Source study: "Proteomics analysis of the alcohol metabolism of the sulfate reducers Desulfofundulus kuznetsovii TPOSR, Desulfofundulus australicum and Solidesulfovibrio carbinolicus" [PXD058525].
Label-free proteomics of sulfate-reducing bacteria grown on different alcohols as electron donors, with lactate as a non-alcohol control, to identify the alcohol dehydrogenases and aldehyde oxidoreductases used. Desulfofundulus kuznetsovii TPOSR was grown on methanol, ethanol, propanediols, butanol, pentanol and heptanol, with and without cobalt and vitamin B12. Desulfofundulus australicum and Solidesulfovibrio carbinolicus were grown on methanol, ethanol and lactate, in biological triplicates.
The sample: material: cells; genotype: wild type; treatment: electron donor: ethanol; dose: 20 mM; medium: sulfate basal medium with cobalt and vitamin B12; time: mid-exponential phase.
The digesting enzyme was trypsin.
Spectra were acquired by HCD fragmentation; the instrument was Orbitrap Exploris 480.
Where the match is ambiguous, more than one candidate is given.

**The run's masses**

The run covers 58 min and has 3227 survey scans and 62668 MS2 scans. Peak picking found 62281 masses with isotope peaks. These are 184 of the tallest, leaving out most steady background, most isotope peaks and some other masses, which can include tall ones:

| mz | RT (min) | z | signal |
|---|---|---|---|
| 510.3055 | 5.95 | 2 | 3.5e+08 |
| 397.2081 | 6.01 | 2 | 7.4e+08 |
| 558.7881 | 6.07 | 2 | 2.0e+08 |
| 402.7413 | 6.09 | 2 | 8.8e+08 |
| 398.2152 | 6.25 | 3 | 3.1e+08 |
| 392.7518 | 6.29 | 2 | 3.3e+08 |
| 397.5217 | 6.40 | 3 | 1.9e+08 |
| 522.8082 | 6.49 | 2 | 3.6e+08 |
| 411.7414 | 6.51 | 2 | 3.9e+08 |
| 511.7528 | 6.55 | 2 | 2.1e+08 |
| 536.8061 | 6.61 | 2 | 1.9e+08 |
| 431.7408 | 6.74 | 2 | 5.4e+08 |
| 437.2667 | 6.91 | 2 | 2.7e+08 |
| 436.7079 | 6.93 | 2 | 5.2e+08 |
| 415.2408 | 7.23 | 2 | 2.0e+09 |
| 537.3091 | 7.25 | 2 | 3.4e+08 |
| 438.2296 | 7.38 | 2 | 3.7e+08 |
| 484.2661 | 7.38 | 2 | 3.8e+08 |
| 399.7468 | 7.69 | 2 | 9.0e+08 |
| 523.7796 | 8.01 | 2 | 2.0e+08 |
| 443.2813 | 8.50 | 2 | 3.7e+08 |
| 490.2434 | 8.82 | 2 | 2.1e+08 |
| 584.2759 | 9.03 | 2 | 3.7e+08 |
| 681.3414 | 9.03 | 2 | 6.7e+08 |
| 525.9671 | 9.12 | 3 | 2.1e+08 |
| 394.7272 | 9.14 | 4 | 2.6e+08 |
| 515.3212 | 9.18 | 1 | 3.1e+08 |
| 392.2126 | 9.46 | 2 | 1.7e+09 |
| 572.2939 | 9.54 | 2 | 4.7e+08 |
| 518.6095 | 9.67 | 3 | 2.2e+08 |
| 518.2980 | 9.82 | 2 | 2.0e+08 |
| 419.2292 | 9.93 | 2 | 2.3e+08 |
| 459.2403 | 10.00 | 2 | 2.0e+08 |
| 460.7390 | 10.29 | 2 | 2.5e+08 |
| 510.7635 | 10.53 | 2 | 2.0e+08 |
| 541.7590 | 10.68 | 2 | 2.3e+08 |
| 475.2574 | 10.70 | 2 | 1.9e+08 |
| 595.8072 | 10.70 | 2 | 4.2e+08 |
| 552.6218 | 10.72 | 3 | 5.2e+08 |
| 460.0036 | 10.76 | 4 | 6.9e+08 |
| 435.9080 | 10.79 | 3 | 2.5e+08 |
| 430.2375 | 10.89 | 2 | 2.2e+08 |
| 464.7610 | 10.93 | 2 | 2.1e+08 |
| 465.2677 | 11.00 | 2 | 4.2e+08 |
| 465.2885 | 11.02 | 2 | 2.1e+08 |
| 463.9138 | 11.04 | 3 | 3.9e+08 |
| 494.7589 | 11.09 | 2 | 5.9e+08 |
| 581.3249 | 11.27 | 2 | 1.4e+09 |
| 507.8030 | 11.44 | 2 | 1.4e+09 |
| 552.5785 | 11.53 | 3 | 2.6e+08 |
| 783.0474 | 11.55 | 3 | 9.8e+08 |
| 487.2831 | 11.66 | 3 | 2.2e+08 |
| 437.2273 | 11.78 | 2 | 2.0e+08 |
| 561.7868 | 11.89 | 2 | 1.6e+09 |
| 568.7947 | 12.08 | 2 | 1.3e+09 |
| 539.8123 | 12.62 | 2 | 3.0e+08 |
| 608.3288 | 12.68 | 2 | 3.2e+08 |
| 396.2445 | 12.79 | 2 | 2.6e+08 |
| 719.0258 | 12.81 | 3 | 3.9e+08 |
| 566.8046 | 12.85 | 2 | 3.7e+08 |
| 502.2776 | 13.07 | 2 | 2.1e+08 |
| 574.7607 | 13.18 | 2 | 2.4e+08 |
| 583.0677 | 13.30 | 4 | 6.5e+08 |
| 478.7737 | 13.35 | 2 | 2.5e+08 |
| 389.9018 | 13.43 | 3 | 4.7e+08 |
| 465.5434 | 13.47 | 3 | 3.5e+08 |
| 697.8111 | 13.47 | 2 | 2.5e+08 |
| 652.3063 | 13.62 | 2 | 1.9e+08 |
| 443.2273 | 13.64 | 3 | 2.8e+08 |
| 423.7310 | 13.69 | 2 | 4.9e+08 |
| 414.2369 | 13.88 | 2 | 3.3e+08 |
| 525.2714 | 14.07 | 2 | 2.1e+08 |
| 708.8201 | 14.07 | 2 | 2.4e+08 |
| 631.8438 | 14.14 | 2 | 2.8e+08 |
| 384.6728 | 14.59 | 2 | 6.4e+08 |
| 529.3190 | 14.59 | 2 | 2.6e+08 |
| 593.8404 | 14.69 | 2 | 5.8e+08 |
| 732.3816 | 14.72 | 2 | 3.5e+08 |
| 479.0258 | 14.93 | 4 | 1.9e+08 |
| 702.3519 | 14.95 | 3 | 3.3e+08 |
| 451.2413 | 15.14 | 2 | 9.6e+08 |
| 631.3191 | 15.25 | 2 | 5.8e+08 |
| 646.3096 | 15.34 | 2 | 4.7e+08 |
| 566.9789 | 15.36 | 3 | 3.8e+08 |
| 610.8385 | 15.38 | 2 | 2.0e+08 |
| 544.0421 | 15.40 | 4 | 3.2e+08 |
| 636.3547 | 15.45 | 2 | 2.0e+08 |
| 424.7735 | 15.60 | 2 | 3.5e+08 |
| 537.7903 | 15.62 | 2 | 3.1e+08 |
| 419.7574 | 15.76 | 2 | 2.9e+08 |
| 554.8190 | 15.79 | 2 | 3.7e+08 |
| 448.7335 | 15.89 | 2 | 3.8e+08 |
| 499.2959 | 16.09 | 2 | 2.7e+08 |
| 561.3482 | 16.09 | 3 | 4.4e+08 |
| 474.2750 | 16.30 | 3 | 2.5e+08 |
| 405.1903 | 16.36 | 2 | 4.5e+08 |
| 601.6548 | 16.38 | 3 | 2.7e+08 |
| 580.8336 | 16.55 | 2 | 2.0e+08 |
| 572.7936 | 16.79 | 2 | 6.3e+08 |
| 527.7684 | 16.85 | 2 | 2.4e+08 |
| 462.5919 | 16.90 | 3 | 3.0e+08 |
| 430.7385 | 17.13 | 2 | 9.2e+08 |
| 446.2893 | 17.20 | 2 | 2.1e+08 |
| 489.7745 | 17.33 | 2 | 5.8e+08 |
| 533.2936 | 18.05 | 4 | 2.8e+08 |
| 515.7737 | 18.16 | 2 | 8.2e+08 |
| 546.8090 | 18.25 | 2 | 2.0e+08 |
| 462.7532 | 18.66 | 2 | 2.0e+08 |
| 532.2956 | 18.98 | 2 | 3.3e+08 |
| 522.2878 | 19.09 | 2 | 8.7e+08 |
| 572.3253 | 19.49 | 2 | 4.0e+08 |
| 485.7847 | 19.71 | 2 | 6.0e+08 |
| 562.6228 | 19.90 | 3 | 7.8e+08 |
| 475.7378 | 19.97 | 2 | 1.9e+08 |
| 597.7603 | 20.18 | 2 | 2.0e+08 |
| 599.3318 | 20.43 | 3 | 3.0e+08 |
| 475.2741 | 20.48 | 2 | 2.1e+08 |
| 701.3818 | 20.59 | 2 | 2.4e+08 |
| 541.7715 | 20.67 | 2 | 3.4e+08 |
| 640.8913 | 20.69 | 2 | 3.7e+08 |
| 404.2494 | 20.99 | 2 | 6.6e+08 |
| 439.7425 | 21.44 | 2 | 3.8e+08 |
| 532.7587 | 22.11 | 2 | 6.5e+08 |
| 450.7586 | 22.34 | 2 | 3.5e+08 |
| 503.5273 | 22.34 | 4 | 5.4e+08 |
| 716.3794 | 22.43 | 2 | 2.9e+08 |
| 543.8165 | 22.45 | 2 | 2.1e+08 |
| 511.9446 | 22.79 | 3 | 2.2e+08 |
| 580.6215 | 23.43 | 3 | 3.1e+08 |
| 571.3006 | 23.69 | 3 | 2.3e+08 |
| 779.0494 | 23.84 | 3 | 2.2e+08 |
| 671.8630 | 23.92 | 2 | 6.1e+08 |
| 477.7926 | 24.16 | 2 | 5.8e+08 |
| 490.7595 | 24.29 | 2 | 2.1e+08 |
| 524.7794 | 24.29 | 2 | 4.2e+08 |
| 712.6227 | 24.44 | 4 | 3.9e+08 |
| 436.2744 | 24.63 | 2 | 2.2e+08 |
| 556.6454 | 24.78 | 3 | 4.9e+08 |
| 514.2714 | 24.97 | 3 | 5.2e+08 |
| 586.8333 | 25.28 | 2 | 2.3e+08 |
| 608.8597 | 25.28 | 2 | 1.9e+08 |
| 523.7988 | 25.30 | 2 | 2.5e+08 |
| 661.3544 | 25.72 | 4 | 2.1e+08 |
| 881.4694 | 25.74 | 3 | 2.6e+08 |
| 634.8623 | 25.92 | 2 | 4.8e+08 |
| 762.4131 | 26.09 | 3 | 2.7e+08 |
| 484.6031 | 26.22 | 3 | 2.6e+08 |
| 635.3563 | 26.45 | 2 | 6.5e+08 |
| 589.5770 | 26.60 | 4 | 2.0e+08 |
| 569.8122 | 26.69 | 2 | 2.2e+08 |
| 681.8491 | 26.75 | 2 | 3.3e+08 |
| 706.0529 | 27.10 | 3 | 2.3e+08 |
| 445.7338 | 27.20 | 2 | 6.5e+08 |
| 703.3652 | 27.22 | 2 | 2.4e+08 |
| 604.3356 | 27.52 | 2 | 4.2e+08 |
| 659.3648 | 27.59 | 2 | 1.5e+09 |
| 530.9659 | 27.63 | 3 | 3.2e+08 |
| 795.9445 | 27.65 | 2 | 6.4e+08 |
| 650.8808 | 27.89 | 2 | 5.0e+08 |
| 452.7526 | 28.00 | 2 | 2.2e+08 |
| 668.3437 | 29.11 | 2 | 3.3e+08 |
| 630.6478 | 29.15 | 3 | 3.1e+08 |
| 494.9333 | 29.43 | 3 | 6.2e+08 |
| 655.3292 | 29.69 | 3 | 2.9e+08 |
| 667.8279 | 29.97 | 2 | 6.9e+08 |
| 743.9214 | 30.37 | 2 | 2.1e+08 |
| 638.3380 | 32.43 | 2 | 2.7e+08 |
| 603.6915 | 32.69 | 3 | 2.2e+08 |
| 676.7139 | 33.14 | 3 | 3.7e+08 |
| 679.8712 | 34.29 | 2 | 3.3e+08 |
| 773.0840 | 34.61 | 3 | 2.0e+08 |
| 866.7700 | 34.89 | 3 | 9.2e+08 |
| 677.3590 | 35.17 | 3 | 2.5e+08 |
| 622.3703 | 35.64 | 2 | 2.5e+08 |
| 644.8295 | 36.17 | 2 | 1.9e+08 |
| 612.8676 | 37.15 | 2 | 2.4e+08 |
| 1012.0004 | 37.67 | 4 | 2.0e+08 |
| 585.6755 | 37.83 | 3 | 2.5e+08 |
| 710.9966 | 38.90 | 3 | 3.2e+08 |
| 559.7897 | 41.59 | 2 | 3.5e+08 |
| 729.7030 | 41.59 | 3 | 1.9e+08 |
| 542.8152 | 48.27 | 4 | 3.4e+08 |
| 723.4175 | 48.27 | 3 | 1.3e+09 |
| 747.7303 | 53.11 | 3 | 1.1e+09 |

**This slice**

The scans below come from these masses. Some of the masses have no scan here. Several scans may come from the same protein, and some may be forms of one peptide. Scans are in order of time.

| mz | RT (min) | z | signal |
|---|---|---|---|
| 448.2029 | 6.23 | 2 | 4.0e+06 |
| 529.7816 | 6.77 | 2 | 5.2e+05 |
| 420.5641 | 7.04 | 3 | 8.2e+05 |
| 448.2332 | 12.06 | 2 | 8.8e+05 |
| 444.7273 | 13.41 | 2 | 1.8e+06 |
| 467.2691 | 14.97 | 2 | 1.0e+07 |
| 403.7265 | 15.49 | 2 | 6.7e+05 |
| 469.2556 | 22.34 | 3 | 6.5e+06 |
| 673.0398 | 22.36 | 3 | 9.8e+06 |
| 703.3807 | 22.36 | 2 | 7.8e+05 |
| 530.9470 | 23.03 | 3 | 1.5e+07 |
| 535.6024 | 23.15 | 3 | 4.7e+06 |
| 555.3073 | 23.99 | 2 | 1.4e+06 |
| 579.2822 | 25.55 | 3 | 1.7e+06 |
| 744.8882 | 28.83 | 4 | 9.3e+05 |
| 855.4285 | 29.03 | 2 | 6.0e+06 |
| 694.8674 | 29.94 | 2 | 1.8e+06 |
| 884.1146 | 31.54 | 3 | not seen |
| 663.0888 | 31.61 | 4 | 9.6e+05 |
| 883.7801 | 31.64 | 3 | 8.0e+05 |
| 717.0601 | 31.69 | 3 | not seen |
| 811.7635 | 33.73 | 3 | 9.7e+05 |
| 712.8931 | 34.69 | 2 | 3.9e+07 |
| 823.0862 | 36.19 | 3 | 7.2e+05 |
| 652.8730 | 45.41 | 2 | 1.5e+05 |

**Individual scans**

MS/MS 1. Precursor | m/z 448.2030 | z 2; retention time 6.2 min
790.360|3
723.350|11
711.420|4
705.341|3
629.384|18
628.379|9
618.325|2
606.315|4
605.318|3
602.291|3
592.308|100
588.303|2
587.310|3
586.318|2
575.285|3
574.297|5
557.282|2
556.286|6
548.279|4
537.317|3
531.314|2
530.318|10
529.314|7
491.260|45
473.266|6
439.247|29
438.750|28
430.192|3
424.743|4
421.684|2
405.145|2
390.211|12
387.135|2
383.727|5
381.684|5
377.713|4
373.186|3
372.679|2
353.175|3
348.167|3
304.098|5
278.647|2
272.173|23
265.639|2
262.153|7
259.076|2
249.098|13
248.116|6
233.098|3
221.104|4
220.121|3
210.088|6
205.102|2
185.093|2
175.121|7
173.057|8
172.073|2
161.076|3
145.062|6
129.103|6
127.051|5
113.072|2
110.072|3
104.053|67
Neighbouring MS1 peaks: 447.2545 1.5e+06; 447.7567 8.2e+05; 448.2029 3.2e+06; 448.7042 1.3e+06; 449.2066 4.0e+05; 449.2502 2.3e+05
Interpreted peaks: 175.121: y1 +R; 262.153: y2 +S; 390.211: y3 +Q; 491.260: y4 +T; 592.308: y5 +T; 723.350: y6 +M; 173.057: b2 +DG; 304.098: b3 +M; 405.145: b4 +T; 373.186: y3-NH3; 574.297: y5-H2O; 575.285: y5-NH3; 705.341: y6-H2O; 353.175: y6-H2O^2; 381.684: y7-H2O^2; 387.135: b4-H2O; 145.062: a2; 205.102: int(MT-CO); 233.098: int(MT); 104.053: imm. M
Possible sequences:
1) DGMTTQSR | 0.99
Protein: Protein HflK (hflK, A0A4P6HPJ5, Solidesulfovibrio carbinolicus)

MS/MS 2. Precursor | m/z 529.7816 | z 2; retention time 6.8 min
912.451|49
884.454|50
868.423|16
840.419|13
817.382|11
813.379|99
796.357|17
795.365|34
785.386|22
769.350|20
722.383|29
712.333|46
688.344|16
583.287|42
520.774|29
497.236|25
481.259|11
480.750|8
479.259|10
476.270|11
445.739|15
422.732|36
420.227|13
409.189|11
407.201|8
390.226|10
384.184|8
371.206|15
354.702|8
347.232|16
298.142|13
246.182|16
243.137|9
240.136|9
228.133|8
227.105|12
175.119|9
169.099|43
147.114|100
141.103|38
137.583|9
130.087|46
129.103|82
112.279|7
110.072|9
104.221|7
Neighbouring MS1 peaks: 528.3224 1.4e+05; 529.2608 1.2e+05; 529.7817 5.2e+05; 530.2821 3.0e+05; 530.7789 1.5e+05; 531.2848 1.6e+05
Interpreted peaks: 147.114: y1 +K; 246.182: y2 +V; 347.232: y3 +T; 476.270: y4 +E; 422.732: y7^2 +RPD; 371.206: b3 +VDR; 583.287: b5 +PD; 712.333: b6 +E; 813.379: b7 +T; 912.451: b8 +V; 129.103: y1-H2O; 130.087: y1-NH3; 795.365: b7-H2O; 796.357: b7-NH3; 785.386: a7; 884.454: a8; 520.774: precursor-H2O^2
Possible sequences:
1) VDRPDETVK | 0.99
Protein: Protein HflK (hflK, A0A4P6HPJ5, Solidesulfovibrio carbinolicus)

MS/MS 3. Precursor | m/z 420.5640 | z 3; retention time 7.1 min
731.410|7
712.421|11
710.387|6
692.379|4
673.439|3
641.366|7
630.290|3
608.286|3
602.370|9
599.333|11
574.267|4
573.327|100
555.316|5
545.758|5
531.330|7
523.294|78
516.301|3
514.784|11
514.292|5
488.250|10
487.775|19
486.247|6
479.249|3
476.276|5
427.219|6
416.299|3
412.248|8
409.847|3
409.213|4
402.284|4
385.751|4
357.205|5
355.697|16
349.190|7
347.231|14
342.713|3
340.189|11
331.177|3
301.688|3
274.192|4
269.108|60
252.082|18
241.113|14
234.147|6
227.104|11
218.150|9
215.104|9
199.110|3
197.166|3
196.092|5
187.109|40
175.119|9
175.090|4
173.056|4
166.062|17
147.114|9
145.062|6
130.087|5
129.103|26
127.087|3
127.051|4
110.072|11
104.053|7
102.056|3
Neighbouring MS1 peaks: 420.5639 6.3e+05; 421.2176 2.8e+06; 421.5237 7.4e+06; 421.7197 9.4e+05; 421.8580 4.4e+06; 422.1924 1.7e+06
Interpreted peaks: 175.119: y1 +R; 416.299: y3 +KI; 531.330: y4 +D; 487.775: y8^2; 523.294: y9^2 +A; 215.104: b2 +DV; 514.784: y9-NH3^2; 187.109: a2; 102.056: imm. E
Possible sequences:
1) DVASAREDKIR | 0.60
Protein: Protein HflK (hflK, A0A4P6HPJ5, Solidesulfovibrio carbinolicus), if the peptide is right
Likely co-fragmented peptide: MHPELSK, 2+, precursor 421.22. Ions: 147.114: y1; 234.147: y2; 269.108: b2; 347.231: y3; 476.276: y4; 573.327: y5; 608.286: b5; 710.387: y6

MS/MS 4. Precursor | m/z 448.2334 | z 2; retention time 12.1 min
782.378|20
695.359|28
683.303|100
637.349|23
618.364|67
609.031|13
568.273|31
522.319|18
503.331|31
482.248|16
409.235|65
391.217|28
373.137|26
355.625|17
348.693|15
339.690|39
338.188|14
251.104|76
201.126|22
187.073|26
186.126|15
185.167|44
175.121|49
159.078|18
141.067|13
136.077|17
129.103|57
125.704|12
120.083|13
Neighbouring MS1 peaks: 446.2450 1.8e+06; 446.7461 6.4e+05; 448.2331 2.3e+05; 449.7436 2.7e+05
Interpreted peaks: 175.121: y1 +R; 338.188: y2 +Y; 568.273: y4 +TE; 683.303: y5 +D; 782.378: y6 +V; 185.167: a2; 136.077: imm. Y
Possible sequences:
1) LVDTEYR | 0.90
Protein: ABC transporter substrate-binding protein (C3Y92_12870, A0A4P6HPP9, Solidesulfovibrio carbinolicus)

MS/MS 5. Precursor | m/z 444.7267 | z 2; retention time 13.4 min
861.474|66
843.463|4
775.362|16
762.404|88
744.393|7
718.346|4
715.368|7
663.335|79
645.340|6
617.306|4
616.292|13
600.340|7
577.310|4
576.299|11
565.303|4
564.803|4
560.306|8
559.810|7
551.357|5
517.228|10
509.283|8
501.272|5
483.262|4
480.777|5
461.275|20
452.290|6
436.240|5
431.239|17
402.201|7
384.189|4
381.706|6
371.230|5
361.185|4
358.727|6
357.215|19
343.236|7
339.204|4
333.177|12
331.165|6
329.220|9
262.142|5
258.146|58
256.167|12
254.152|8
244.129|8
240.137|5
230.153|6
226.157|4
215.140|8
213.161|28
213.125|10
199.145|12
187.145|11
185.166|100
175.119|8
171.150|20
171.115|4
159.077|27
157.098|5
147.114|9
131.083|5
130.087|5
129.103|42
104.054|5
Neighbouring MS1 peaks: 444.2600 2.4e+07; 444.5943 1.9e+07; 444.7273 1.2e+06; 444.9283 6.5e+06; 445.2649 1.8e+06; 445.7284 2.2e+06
Interpreted peaks: 175.119: y1 +R; 361.185: y3 +AD; 718.346: y6 +EDL; 775.362: y7 +G; 171.115: b2 +LG
Possible sequences:
1) LGEDLADR | 0.90
Protein: Protein HflK (hflK, A0A4P6HPJ5, Solidesulfovibrio carbinolicus)
Likely co-fragmented peptide: VLTGVVVSDKADK, 3+, precursor 444.26. Ions: 147.114: y1; 213.161: b2; 262.142: y2; 333.177: y3; 371.230: b4; 461.275: y4; 576.299: y5; 663.335: y6; 762.404: y7; 861.474: y8

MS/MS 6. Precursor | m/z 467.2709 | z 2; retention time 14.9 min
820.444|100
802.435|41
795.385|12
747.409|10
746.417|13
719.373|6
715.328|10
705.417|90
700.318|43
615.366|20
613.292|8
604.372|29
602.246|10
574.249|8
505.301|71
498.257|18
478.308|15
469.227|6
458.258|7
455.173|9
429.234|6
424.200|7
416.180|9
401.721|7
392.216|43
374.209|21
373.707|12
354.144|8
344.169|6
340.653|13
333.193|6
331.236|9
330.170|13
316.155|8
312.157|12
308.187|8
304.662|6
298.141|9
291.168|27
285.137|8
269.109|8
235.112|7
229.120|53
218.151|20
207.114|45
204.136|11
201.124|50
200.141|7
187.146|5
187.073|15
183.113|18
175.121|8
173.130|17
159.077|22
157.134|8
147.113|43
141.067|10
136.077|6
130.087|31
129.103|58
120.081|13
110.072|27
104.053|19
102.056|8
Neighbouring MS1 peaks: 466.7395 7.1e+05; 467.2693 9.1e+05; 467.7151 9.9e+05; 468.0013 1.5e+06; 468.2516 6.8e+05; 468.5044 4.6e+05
Interpreted peaks: 147.113: y1 +K; 204.136: y2 +G; 291.168: y3 +S; 392.216: y4 +T; 505.301: y5 +L; 604.372: y6 +V; 705.417: y7 +T; 820.444: y8 +D; 229.120: b2 +ID; 330.170: b3 +T; 429.234: b4 +V; 129.103: y1-H2O; 130.087: y1-NH3; 374.209: y4-H2O; 802.435: y8-H2O; 401.721: y8-H2O^2; 312.157: b3-H2O; 201.124: a2; 458.258: precursor-H2O^2
Possible sequences:
1) IDTVLTSGK | 0.99
Protein: Protein HflK (hflK, A0A4P6HPJ5, Solidesulfovibrio carbinolicus)
Likely co-fragmented peptide: GEMHFLAK, 2+, precursor 466.74. Ions: 187.073: b2; 218.151: y2; 331.236: y3; 455.173: b4; 478.308: y4; 602.246: b5; 615.366: y5; 715.328: b6

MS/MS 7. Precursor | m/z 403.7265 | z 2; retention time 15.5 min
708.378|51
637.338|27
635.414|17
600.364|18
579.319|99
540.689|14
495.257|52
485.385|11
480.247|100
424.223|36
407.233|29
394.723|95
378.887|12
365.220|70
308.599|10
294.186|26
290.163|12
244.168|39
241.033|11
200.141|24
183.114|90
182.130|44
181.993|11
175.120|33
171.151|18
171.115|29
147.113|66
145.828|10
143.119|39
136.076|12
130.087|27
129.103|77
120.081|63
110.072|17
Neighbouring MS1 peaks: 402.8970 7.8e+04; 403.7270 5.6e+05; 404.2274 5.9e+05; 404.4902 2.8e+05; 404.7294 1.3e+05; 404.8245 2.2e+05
Interpreted peaks: 147.113: y1 +K; 294.186: y2 +F; 365.220: y3 +A; 480.247: y4 +D; 579.319: y5 +V; 290.163: y5^2; 129.103: y1-H2O; 130.087: y1-NH3; 424.223: b4-H2O; 495.257: b5-H2O; 200.141: a2; 394.723: precursor-H2O^2; 120.081: imm. F
Possible sequences:
1) QVVDAFK | 0.90
Protein: Protein HflK (hflK, A0A4P6HPJ5, Solidesulfovibrio carbinolicus)

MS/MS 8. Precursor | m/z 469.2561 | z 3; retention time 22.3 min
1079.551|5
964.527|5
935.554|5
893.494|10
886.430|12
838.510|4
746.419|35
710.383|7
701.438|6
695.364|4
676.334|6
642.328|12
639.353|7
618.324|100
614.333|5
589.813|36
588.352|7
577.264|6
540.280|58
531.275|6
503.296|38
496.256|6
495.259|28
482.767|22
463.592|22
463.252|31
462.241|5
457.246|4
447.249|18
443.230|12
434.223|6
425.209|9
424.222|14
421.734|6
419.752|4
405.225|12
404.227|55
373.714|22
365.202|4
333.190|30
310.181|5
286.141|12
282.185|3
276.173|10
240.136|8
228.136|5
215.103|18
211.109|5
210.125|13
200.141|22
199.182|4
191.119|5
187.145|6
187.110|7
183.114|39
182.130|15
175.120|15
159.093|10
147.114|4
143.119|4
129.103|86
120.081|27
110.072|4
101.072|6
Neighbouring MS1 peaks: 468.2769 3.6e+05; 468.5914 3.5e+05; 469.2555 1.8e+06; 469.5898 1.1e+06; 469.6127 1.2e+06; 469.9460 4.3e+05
Compared with scan 7, this peptide measures about 599.31 Da heavier. Shifted by that mass, divided by the ion's charge: that scan's y1 to 746.419 (y7 here), y2 to 893.494 (y8 here), y3 to 964.527 (y9 here), y4 to 1079.551 (y10 here), y5^2 to 589.813 (y11^2 here).
Interpreted peaks: 175.120: y1 +R; 333.190: y3 +SA; 404.227: y4 +A; 503.296: y5 +V; 618.324: y6 +D; 746.419: y7 +K; 373.714: y7^2; 893.494: y8 +F; 447.249: y8^2; 964.527: y9 +A; 482.767: y9^2; 1079.551: y10 +D; 540.280: y10^2; 589.813: y11^2 +V; 639.353: y12^2 +V; 228.136: b2 +QV; 365.202: y7-NH3^2; 531.275: y10-H2O^2; 210.125: b2-H2O; 211.109: b2-NH3; 310.181: b3-NH3; 424.222: b4-H2O; 425.209: b4-NH3; 495.259: b5-H2O; 642.328: b6-H2O; 886.430: b8-NH3; 443.230: b8-H2O^2; 101.072: a1; 200.141: a2; 463.252: precursor-H2O^3; 187.110: int(VD-CO); 215.103: int(VD); 276.173: int(FK); 286.141: int(VDA); 462.241: int(DAFK); 120.081: imm. F
Possible sequences:
1) QVVDAFKDVASAR | 0.99
Protein: Protein HflK (hflK, A0A4P6HPJ5, Solidesulfovibrio carbinolicus)

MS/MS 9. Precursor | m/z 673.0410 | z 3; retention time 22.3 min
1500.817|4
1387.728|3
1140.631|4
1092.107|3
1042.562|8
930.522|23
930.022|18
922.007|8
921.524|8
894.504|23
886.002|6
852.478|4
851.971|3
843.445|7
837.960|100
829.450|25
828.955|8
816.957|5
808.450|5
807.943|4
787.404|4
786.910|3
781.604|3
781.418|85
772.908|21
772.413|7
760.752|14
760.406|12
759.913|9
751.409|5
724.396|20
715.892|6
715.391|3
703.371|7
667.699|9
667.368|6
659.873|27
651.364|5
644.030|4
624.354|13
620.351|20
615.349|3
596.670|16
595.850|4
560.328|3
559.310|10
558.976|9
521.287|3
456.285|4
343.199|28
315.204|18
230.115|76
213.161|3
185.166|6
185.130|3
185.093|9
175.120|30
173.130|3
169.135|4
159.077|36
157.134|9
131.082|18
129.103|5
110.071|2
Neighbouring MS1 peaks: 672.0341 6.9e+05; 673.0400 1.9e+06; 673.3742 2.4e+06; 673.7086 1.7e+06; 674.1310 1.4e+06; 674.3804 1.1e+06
Interpreted peaks: 175.120: y1 +R; 560.328: y8^2; 595.850: y9^2 +A; 624.354: y10^2 +G; 659.873: y11^2 +A; 724.396: y12^2 +E; 781.418: y13^2 +N; 837.960: y14^2 +I; 894.504: y15^2 +I; 596.670: y15^3; 930.022: y16^2 +A; 620.351: y16^3; 644.030: y17^3 +A; 159.077: b2 +SA; 230.115: b3 +A; 343.199: b4 +I; 456.285: b5 +I; 787.404: b15^2; 922.007: b17^2 +IR; 615.349: y10-H2O^2; 651.364: y11-NH3^2; 715.391: y12-H2O^2; 772.413: y13-H2O^2; 772.908: y13-NH3^2; 828.955: y14-H2O^2; 829.450: y14-NH3^2; 131.082: a2; 315.204: a4; 667.368: precursor-NH3^3; 157.134: int(AI-CO); 185.130: int(AI); 185.166: int(VI-CO); 213.161: int(VI); 667.699: precursor-NH3^3 isotope; 930.522: y16^2 isotope
Possible sequences:
1) SAAIINEAGAYREQVIRR | 0.99
Protein: Protein HflK (hflK, A0A4P6HPJ5, Solidesulfovibrio carbinolicus)

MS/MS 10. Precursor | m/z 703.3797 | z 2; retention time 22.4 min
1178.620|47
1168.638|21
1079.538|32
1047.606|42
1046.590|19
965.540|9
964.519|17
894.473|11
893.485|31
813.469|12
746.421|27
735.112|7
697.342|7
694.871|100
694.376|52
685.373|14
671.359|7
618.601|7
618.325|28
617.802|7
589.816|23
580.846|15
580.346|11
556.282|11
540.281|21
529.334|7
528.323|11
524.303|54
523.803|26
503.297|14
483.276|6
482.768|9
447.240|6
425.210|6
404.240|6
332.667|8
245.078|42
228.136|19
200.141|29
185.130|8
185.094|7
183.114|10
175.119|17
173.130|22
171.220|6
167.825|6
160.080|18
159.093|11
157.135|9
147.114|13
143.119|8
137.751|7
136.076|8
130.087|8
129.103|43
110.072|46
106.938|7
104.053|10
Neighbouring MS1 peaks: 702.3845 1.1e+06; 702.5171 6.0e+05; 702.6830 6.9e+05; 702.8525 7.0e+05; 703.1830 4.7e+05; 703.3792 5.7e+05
Same neutral mass as scan 8, at another charge and at about the same time. Shared peaks include that scan's y6, y7, y8, y9, y9^2, y10, y10^2 and y11^2.
Interpreted peaks: 175.119: y1 +R; 503.297: y5; 618.325: y6 +D; 746.421: y7 +K; 893.485: y8 +F; 964.519: y9 +A; 482.768: y9^2; 1079.538: y10 +D; 540.281: y10^2; 1178.620: y11 +V; 589.816: y11^2; 228.136: b2 +QV; 425.210: b4-NH3; 200.141: a2; 694.376: precursor-H2O^2; 694.871: precursor-NH3^2
Possible sequences:
1) QVVDAFKDVASAR | 0.99
Protein: Protein HflK (hflK, A0A4P6HPJ5, Solidesulfovibrio carbinolicus)

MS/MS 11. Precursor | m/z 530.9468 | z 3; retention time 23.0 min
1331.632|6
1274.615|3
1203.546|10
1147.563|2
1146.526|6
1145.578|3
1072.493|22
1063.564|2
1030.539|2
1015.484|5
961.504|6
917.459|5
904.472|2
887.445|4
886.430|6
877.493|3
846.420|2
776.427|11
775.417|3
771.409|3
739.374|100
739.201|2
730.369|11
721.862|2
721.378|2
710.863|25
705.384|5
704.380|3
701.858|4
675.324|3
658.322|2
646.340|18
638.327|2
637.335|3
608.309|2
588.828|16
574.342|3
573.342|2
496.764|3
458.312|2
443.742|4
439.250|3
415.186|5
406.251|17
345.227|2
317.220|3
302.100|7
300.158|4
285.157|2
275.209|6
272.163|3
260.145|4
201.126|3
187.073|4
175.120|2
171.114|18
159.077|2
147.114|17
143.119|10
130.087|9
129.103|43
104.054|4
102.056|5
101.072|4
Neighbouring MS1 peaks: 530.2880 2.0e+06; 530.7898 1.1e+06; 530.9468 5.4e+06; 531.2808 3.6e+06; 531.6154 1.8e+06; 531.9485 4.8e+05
Against scan 5, the neutral mass is about 702.38 Da heavier. Shared peaks include scan 5's b2. Shifted by that mass: that scan's y1 to 877.493 (y7 here), y3 to 1063.564 (y9 here).
Interpreted peaks: 147.114: y1 +K; 275.209: y2 +K; 406.251: y3 +M; 608.309: y5 +SD; 877.493: y7 +RL; 439.250: y7^2; 496.764: y8^2 +D; 1063.564: y9 +A; 588.828: y10^2 +L; 646.340: y11^2 +D; 710.863: y12^2 +E; 739.374: y13^2 +G; 171.114: b2 +LG; 300.158: b3 +E; 415.186: b4 +D; 129.103: y1-H2O; 130.087: y1-NH3; 637.335: y11-H2O^2; 701.858: y12-H2O^2; 730.369: y13-H2O^2; 143.119: a2; 272.163: a3; 159.077: int(GE-CO); 187.073: int(GE); 201.126: int(LS); 260.145: int(MK); 302.100: int(GED); 102.056: imm. E; 104.054: imm. M
Possible sequences:
1) LGEDLADRLSDMKK | 0.99
Protein: Protein HflK (hflK, A0A4P6HPJ5, Solidesulfovibrio carbinolicus)
Likely co-fragmented peptide: VGQAMDLGLR, 2+, precursor 530.29. Ions: 175.120: y1; 285.157: b3; 345.227: y3; 458.312: y4; 573.342: y5; 704.380: y6; 775.417: y7

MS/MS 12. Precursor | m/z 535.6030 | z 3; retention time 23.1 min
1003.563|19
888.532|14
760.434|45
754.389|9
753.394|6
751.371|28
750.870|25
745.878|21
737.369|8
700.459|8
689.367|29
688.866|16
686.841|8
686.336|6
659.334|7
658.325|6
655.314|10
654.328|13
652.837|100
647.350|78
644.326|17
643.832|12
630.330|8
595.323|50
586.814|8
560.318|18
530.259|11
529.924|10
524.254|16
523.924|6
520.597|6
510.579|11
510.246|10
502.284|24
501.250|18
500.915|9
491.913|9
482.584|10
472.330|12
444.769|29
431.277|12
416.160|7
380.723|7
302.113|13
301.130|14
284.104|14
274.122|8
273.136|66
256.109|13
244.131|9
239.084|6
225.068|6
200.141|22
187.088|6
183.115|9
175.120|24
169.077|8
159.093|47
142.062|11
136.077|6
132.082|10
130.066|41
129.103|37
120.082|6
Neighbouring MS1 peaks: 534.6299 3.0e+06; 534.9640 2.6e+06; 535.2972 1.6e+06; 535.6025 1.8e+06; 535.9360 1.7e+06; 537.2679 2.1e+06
Interpreted peaks: 175.120: y1 +R; 431.277: y3 +QK; 560.318: y4 +E; 647.350: y5 +S; 760.434: y6 +L; 380.723: y6^2; 888.532: y7 +K; 444.769: y7^2; 1003.563: y8 +D; 502.284: y8^2; 595.323: y9^2 +W; 652.837: y10^2 +D; 745.878: y11^2 +W; 301.130: b2 +NW; 416.160: b3 +D; 630.330: y5-NH3; 586.814: y9-NH3^2; 643.832: y10-H2O^2; 644.326: y10-NH3^2; 737.369: y11-NH3^2; 284.104: b2-NH3; 273.136: a2; 529.924: precursor-NH3^3; 244.131: int(DK); 274.122: int(WD-CO); 302.113: int(WD); 159.093: imm. W; 530.259: precursor-NH3^3 isotope
Possible sequences:
1) NWDWDKLSEQKR | 0.99
Protein: Protein HflK (hflK, A0A4P6HPJ5, Solidesulfovibrio carbinolicus)

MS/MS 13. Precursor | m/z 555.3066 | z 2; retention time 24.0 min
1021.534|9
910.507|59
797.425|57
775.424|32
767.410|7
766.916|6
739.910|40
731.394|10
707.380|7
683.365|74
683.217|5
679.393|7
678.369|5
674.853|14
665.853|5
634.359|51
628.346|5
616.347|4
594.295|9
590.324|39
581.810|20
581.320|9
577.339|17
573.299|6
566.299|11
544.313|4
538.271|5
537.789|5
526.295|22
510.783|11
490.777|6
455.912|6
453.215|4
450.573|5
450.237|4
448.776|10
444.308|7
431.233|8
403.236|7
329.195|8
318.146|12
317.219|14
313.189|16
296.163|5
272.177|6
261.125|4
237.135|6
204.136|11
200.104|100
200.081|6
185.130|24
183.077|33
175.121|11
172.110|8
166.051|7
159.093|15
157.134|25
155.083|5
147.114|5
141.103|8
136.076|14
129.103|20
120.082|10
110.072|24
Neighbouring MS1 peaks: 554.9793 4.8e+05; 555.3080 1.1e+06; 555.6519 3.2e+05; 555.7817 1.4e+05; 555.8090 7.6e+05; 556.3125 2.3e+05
Interpreted peaks: 147.114: y1 +K; 204.136: y2 +G; 317.219: y3 +L; 577.339: y5 +PY; 634.359: y6 +G; 797.425: y7 +Y; 910.507: y8 +L; 200.104: b2 +AQ; 313.189: b3 +L; 129.103: y1-H2O; 1021.534: y9-NH3; 183.077: b2-NH3; 296.163: b3-NH3; 172.110: a2; 318.146: int(YGP); 431.233: int(LYGP); 136.076: imm. Y
Possible sequences:
1) AQLYGPYLGK | 0.99
Protein: ABC transporter substrate-binding protein (C3Y92_12870, A0A4P6HPP9, Solidesulfovibrio carbinolicus)

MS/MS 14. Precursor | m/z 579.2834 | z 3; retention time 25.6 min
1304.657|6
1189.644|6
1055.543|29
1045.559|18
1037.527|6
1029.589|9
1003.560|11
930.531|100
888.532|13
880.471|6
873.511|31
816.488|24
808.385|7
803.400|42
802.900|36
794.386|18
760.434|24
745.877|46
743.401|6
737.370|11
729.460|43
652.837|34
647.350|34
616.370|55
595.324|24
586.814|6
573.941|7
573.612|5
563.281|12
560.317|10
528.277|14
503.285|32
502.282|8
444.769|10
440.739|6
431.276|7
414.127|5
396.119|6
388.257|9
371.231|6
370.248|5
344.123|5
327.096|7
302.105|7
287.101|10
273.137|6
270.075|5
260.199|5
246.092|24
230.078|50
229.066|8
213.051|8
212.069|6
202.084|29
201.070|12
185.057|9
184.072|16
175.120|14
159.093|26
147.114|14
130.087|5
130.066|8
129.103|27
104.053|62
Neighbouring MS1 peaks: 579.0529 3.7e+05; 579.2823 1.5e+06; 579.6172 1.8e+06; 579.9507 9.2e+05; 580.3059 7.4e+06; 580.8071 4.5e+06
Compared with scan 12, the neutral mass is about 131.04 Da heavier. Shared peaks include that scan's y6, y7, y7^2, y8, y8^2, y9^2, y10^2 and y11^2.
Interpreted peaks: 175.120: y1 +R; 431.276: y3 +QK; 560.317: y4 +E; 647.350: y5 +S; 760.434: y6 +L; 888.532: y7 +K; 444.769: y7^2; 1003.560: y8 +D; 502.282: y8^2; 1189.644: y9 +W; 595.324: y9^2; 1304.657: y10 +D; 652.837: y10^2; 745.877: y11^2 +W; 802.900: y12^2 +N; 246.092: b2 +MN; 586.814: y9-NH3^2; 737.370: y11-NH3^2; 794.386: y12-NH3^2; 229.066: b2-NH3; 573.612: precursor-NH3^3; 104.053: imm. M; 159.093: imm. W; 573.941: precursor-NH3^3 isotope; 803.400: y12^2 isotope
Possible sequences:
1) MNWDWDKLSEQKR | 0.99
Protein: Protein HflK (hflK, A0A4P6HPJ5, Solidesulfovibrio carbinolicus)

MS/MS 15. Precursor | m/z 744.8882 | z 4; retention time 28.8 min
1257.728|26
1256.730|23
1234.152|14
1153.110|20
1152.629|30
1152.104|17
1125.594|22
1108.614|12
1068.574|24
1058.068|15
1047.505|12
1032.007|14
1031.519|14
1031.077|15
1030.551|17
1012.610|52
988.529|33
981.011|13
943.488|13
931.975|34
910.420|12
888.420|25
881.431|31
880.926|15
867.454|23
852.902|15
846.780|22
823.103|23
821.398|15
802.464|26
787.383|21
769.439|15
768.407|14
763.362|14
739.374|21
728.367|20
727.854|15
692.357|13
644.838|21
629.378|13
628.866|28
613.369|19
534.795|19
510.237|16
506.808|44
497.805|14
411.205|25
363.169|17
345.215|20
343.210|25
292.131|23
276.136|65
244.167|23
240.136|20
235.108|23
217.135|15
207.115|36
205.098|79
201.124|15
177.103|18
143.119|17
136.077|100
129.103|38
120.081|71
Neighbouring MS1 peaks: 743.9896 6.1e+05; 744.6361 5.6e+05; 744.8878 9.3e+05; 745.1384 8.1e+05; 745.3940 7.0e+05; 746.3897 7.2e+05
Interpreted peaks: 244.167: y2 +PK; 345.215: y3 +T; 802.464: y7; 1012.610: y9 +PI; 506.808: y9^2; 1256.730: y11 +PF; 628.866: y11^2; 1058.068: y19^2; 1108.614: y20^2 +T; 1152.104: y21^2 +S; 768.407: y21^3; 943.488: y26^3; 205.098: b2 +FG; 276.136: b3 +A; 510.237: b5 +YA; 129.103: y1-H2O; 497.805: y9-H2O^2; 177.103: a2; 201.124: int(TV); 207.115: int(AY-CO); 235.108: int(AY); 292.131: int(GAY); 363.169: int(GAYA); 120.081: imm. F; 136.077: imm. Y; 1257.728: y11 isotope
Possible sequences:
1) FGAYAYSTGPGPHYHLPFPIETVKTPK selected as M+1 | 0.90
Protein: Protein HflK (hflK, A0A4P6HPJ5, Solidesulfovibrio carbinolicus)

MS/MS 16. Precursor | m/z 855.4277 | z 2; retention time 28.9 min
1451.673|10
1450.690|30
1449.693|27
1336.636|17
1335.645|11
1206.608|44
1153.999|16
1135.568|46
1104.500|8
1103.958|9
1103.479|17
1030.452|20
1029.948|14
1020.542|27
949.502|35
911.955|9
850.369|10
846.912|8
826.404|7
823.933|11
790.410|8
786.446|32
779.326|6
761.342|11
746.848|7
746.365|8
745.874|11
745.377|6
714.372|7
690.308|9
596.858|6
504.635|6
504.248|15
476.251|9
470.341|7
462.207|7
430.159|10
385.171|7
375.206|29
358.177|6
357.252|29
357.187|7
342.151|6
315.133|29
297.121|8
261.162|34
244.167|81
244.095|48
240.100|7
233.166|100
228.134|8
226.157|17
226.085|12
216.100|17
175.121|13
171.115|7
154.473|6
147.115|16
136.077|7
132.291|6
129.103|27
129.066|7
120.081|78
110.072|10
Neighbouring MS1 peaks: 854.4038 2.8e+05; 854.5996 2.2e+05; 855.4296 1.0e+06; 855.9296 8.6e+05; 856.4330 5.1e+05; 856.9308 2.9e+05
Interpreted peaks: 147.115: y1 +K; 244.167: y2 +P; 357.252: y3 +L; 470.341: y4 +I; 786.446: y7 +SND; 949.502: y8 +Y; 1020.542: y9 +A; 1135.568: y10 +D; 1206.608: y11 +A; 1335.645: y12 +E; 1449.693: y13 +N; 261.162: b2 +FI; 375.206: b3 +N; 504.248: b4 +E; 690.308: b6 +AD; 761.342: b7 +A; 129.103: y1-H2O; 226.157: y2-H2O; 357.187: b3-H2O; 358.177: b3-NH3; 233.166: a2; 476.251: a4; 846.912: precursor-NH3^2; 216.100: int(NE-CO); 226.085: int(NE-H2O); 228.134: int(IN); 244.095: int(NE); 297.121: int(NEA-H2O); 315.133: int(NEA); 430.159: int(NEAD); 120.081: imm. F; 136.077: imm. Y; 1450.690: y13 isotope
Possible sequences:
1) FINEADAYSNDILPK | 0.99
Protein: Protein HflK (hflK, A0A4P6HPJ5, Solidesulfovibrio carbinolicus)

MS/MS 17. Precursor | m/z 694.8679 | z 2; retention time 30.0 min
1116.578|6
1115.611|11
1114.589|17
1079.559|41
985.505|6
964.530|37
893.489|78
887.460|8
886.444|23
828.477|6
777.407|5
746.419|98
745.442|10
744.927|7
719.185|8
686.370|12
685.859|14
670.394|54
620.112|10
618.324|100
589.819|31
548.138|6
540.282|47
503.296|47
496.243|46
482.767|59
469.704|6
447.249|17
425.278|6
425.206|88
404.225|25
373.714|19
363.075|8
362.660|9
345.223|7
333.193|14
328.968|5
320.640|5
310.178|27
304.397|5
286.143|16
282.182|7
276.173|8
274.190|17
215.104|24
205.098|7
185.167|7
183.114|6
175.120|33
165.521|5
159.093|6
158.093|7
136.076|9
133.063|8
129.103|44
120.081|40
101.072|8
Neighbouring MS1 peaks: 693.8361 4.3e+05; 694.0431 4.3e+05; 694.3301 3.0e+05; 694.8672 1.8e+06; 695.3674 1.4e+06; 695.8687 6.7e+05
Relative to scan 10, this peptide measures about 17.02 Da lighter. Recurring here: that scan's y6, y7, y8, y9, y9^2, y10, y10^2 and y11^2.
Interpreted peaks: 175.120: y1 +R; 333.193: y3 +SA; 404.225: y4 +A; 503.296: y5 +V; 618.324: y6 +D; 746.419: y7 +K; 373.714: y7^2; 893.489: y8 +F; 447.249: y8^2; 964.530: y9 +A; 482.767: y9^2; 1079.559: y10 +D; 540.282: y10^2; 589.819: y11^2 +V; 310.178: b3 +(pyro)-QVV; 425.206: b4 +D; 496.243: b5 +A; 886.444: b8 +FKD; 985.505: b9 +V; 158.093: y1-NH3; 183.114: a2; 282.182: a3; 685.859: precursor-H2O^2; 215.104: int(VD); 276.173: int(FK); 286.143: int(VDA); 101.072: imm. Q; 120.081: imm. F
Possible sequences:
1) (pyro)-QVVDAFKDVASAR | 0.99
Protein: Protein HflK (hflK, A0A4P6HPJ5, Solidesulfovibrio carbinolicus)

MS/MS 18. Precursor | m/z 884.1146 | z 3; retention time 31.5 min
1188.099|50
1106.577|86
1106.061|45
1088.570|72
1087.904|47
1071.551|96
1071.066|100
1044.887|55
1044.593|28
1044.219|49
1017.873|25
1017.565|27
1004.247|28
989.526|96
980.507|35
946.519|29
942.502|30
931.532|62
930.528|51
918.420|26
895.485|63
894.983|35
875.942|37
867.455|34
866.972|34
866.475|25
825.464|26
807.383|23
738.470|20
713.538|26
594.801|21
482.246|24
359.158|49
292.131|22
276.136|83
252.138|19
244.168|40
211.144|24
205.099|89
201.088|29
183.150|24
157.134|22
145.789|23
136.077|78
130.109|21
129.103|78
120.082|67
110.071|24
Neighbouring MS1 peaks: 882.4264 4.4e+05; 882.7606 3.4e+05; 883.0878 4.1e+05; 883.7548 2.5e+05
Interpreted peaks: 930.528: y8; 866.475: y15^2; 894.983: y16^2 +G; 1106.061: y20^2; 205.099: b2 +FG; 276.136: b3 +A; 918.420: b9; 129.103: y1-H2O; 980.507: y18-NH3^2; 252.138: int(PGP); 292.131: int(GAY); 110.071: imm. H; 120.082: imm. F; 136.077: imm. Y; 130.109: y1-H2O isotope; 866.972: y15^2 isotope; 895.485: y16^2 isotope; 931.532: y8 isotope
Possible sequences:
1) FGAYAYSTGPGPHYHLPFPIETVK selected as M+1 | 0.90
Protein: Protein HflK (hflK, A0A4P6HPJ5, Solidesulfovibrio carbinolicus)

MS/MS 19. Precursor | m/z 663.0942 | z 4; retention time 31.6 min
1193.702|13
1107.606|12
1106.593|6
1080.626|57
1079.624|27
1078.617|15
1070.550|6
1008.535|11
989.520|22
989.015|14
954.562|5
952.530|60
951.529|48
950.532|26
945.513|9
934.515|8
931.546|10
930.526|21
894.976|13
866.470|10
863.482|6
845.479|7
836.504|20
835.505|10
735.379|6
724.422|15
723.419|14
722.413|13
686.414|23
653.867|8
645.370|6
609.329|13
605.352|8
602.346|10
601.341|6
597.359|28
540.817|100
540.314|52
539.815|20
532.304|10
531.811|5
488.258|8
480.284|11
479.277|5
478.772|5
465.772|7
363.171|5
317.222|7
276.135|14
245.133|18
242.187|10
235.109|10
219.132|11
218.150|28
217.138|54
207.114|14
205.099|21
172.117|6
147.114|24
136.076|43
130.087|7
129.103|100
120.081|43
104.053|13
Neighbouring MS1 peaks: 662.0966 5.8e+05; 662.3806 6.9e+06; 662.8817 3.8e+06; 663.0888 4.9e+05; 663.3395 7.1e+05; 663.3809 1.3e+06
Interpreted peaks: 147.114: y1 +K; 686.414: y6; 930.526: y8 +PF; 465.772: y8^2; 866.470: y15^2; 894.976: y16^2 +G; 945.513: y17^2 +T; 989.015: y18^2 +S; 1070.550: y19^2 +Y; 205.099: b2 +FG; 276.135: b3 +A; 129.103: y1-H2O; 130.087: y1-NH3; 363.171: int(GAYA); 120.081: imm. F; 136.076: imm. Y; 989.520: y18^2 isotope
Possible sequences:
1) FGAYAYSTGPGPHYHLPFPIETVK | 0.90
Protein: Protein HflK (hflK, A0A4P6HPJ5, Solidesulfovibrio carbinolicus)
Likely co-fragmented peptide: MLKDLIEYVAK, 2+, precursor 661.88. Ions: 218.150: y2; 245.133: b2; 317.222: y3; 480.284: y4; 488.258: b4; 601.341: b5; 609.329: y5; 722.413: y6; 950.532: y8; 1078.617: y9

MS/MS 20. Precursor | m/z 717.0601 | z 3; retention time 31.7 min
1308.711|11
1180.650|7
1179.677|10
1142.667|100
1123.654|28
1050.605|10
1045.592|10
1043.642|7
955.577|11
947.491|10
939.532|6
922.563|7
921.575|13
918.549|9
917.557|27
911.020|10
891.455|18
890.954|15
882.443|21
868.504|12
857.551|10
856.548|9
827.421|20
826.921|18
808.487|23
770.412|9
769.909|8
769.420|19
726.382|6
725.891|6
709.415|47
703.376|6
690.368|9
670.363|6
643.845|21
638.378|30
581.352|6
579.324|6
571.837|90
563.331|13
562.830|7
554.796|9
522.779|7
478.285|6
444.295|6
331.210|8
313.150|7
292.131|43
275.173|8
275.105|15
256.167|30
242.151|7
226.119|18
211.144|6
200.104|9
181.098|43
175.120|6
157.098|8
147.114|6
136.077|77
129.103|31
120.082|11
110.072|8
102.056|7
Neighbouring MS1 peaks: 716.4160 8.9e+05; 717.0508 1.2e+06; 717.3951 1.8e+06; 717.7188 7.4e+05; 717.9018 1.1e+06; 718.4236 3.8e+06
Interpreted peaks: 175.120: y1 +R; 331.210: y3 +GV; 444.295: y4 +I; 581.352: y5 +H; 638.378: y6 +G; 709.415: y7 +A; 808.487: y8 +V; 921.575: y9 +L; 1050.605: y10 +E; 1308.711: y12 +EE; 690.368: y13^2 +A; 725.891: y14^2 +A; 769.420: y15^2 +S; 826.921: y16^2 +D; 890.954: y17^2 +Q; 947.491: y18^2 +L; 157.098: b2 +VG; 256.167: b3 +V; 770.412: b8; 882.443: y17-NH3^2; 129.103: a2; 102.056: imm. E; 110.072: imm. H; 827.421: y16^2 isotope; 891.455: y17^2 isotope
Possible sequences:
1) VGVLQDSAAEEELVAGHIGVR | 0.90
Protein: ABC transporter substrate-binding protein (C3Y92_12870, A0A4P6HPP9, Solidesulfovibrio carbinolicus)

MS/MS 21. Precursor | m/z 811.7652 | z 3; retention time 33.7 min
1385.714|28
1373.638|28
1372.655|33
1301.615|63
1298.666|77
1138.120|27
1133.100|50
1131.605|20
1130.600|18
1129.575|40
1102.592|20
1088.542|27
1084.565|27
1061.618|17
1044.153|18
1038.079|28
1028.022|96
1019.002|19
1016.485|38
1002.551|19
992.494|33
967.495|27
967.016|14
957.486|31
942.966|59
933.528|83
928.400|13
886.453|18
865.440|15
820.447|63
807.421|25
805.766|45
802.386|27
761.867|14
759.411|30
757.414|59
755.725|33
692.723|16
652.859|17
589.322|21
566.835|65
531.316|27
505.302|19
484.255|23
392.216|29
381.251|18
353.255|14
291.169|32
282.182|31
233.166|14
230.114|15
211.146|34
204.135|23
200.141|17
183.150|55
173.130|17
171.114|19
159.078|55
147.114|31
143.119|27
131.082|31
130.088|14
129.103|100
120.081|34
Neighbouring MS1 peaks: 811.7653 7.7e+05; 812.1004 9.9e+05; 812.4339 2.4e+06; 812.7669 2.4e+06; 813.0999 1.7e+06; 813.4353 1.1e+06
Relative to scan 6, the neutral mass is about 1499.75 Da heavier. Recurring here: that scan's y1, y2, y3, y4, y5 and y8.
Interpreted peaks: 147.114: y1 +K; 204.135: y2 +G; 291.169: y3 +S; 392.216: y4 +T; 505.302: y5 +L; 820.447: y8 +DTV; 933.528: y9 +I; 1061.618: y10 +K; 531.316: y10^2; 566.835: y11^2 +A; 652.859: y13^2 +GD; 967.016: y18^2; 1002.551: y19^2 +A; 1038.079: y20^2 +A; 1102.592: y21^2 +E; 1138.120: y22^2 +A; 159.078: b2 +SA; 230.114: b3 +A; 1016.485: b10; 1129.575: b11 +I; 1301.615: b13 +GD; 1372.655: b14 +A; 807.421: b16^2 +KI; 129.103: y1-H2O; 130.088: y1-NH3; 131.082: a2; 805.766: precursor-H2O^3; 200.141: int(AK)
Possible sequences:
1) SAAEAAMREVIGDAKIDTVLTSGK | 0.99
Protein: Protein HflK (hflK, A0A4P6HPJ5, Solidesulfovibrio carbinolicus)
Likely co-fragmented peptide: AVPLAVSGAFHSPLMAEPAAELEK, 3+, precursor 812.43. Ions: 171.114: b2; 381.251: b4; 589.322: y5; 757.414: y7; 886.453: y8; 1298.666: y12

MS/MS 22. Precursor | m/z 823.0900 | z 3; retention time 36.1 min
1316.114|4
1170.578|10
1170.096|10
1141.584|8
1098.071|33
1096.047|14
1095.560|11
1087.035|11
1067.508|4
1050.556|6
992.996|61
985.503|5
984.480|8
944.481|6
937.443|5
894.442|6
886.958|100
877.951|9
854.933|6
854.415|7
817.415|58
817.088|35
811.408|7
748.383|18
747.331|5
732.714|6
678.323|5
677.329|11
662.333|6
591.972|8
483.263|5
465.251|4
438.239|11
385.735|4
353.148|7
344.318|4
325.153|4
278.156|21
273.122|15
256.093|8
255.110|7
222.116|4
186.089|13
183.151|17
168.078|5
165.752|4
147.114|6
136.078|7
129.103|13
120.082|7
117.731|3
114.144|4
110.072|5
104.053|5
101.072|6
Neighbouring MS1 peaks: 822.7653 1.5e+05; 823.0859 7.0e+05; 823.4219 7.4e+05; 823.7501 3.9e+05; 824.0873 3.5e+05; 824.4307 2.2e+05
Interpreted peaks: 147.114: y1 +K; 278.156: y2 +M; 886.958: y16^2; 944.481: y17^2 +D; 992.996: y18^2 +P; 1098.071: y20^2 +PI; 1141.584: y21^2 +S; 1170.096: y22^2 +G; 186.089: b2 +QG; 273.122: b3 +S; 483.263: b5 +PI; 1095.560: b21^2; 129.103: y1-H2O; 877.951: y16-H2O^2; 984.480: y18-NH3^2; 168.078: b2-H2O; 255.110: b3-H2O; 256.093: b3-NH3; 353.148: b4-NH3; 465.251: b5-H2O; 677.329: b7-H2O; 678.323: b7-NH3; 1087.035: b21-NH3^2; 101.072: a1; 817.088: precursor-H2O^3; 817.415: precursor-NH3^3; 104.053: imm. M
Possible sequences:
1) QGSPIPDPGRLGEDLADRLSDMK | 0.90
Protein: Protein HflK (hflK, A0A4P6HPJ5, Solidesulfovibrio carbinolicus)

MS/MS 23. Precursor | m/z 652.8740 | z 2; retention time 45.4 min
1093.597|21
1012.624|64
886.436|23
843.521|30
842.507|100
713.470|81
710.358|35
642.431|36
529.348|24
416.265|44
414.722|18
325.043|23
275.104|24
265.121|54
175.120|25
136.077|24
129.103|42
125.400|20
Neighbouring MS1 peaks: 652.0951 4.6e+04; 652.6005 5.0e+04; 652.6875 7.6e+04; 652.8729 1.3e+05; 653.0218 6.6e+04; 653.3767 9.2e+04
Interpreted peaks: 175.120: y1 +R; 416.265: y4 +AAV; 529.348: y5 +L; 642.431: y6 +L; 713.470: y7 +A; 842.507: y8 +E; 1012.624: y10 +GL; 275.104: b2-H2O; 265.121: a2; 136.077: imm. Y
Possible sequences:
1) EYGLEALLAAVR | 0.90
Protein: ABC transporter substrate-binding protein (C3Y92_12870, A0A4P6HPP9, Solidesulfovibrio carbinolicus)

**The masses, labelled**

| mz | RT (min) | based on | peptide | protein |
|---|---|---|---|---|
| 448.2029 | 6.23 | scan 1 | DGMTTQSR | hflK |
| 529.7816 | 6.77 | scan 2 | VDRPDETVK | hflK |
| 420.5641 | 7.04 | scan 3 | DVASAREDKIR (uncertain) | hflK, if the peptide is right |
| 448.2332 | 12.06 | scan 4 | LVDTEYR | ABC transporter substrate-binding protein (A0A4P6HPP9) |
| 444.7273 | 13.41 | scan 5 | LGEDLADR | hflK |
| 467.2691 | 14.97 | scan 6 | IDTVLTSGK | hflK |
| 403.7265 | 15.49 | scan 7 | QVVDAFK | hflK |
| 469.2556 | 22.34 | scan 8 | QVVDAFKDVASAR | hflK |
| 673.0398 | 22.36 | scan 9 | SAAIINEAGAYREQVIRR | hflK |
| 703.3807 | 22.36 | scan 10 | QVVDAFKDVASAR | hflK |
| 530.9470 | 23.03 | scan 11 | LGEDLADRLSDMKK | hflK |
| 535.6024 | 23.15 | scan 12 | NWDWDKLSEQKR | hflK |
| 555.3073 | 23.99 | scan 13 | AQLYGPYLGK | ABC transporter substrate-binding protein (A0A4P6HPP9) |
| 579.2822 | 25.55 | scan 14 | MNWDWDKLSEQKR | hflK |
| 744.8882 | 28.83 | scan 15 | FGAYAYSTGPGPHYHLPFPIETVKTPK selected as M+1 | hflK |
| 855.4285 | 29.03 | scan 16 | FINEADAYSNDILPK | hflK |
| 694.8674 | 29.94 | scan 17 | (pyro)-QVVDAFKDVASAR | hflK |
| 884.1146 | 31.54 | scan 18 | FGAYAYSTGPGPHYHLPFPIETVK selected as M+1 | hflK |
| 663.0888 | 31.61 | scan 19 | FGAYAYSTGPGPHYHLPFPIETVK | hflK |
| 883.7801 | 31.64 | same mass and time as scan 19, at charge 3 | FGAYAYSTGPGPHYHLPFPIETVK | hflK |
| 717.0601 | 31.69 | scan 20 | VGVLQDSAAEEELVAGHIGVR | ABC transporter substrate-binding protein (A0A4P6HPP9) |
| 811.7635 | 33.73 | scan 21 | SAAEAAMREVIGDAKIDTVLTSGK | hflK |
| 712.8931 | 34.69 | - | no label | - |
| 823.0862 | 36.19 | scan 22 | QGSPIPDPGRLGEDLADRLSDMK | hflK |
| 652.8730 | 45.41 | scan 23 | EYGLEALLAAVR | ABC transporter substrate-binding protein (A0A4P6HPP9) |

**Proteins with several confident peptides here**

- Scans 1, 2, 5, 6, 7, 8, 9, 10, 11, 12, 14, 15, 16, 17, 18, 19, 21 and 22: 15 peptides of Protein HflK (hflK, A0A4P6HPJ5, Solidesulfovibrio carbinolicus). These scans cover residues 1-13, 15-38, 74-100, 117-124, 160-192, 229-241, 247-261 and 266-283 of its 370 residues. Scan 3 may belong here too.
- Scans 4, 13, 20 and 23: 4 peptides of ABC transporter substrate-binding protein (C3Y92_12870, A0A4P6HPP9, Solidesulfovibrio carbinolicus). These scans cover residues 82-93, 258-278 and 351-367 of its 371 residues.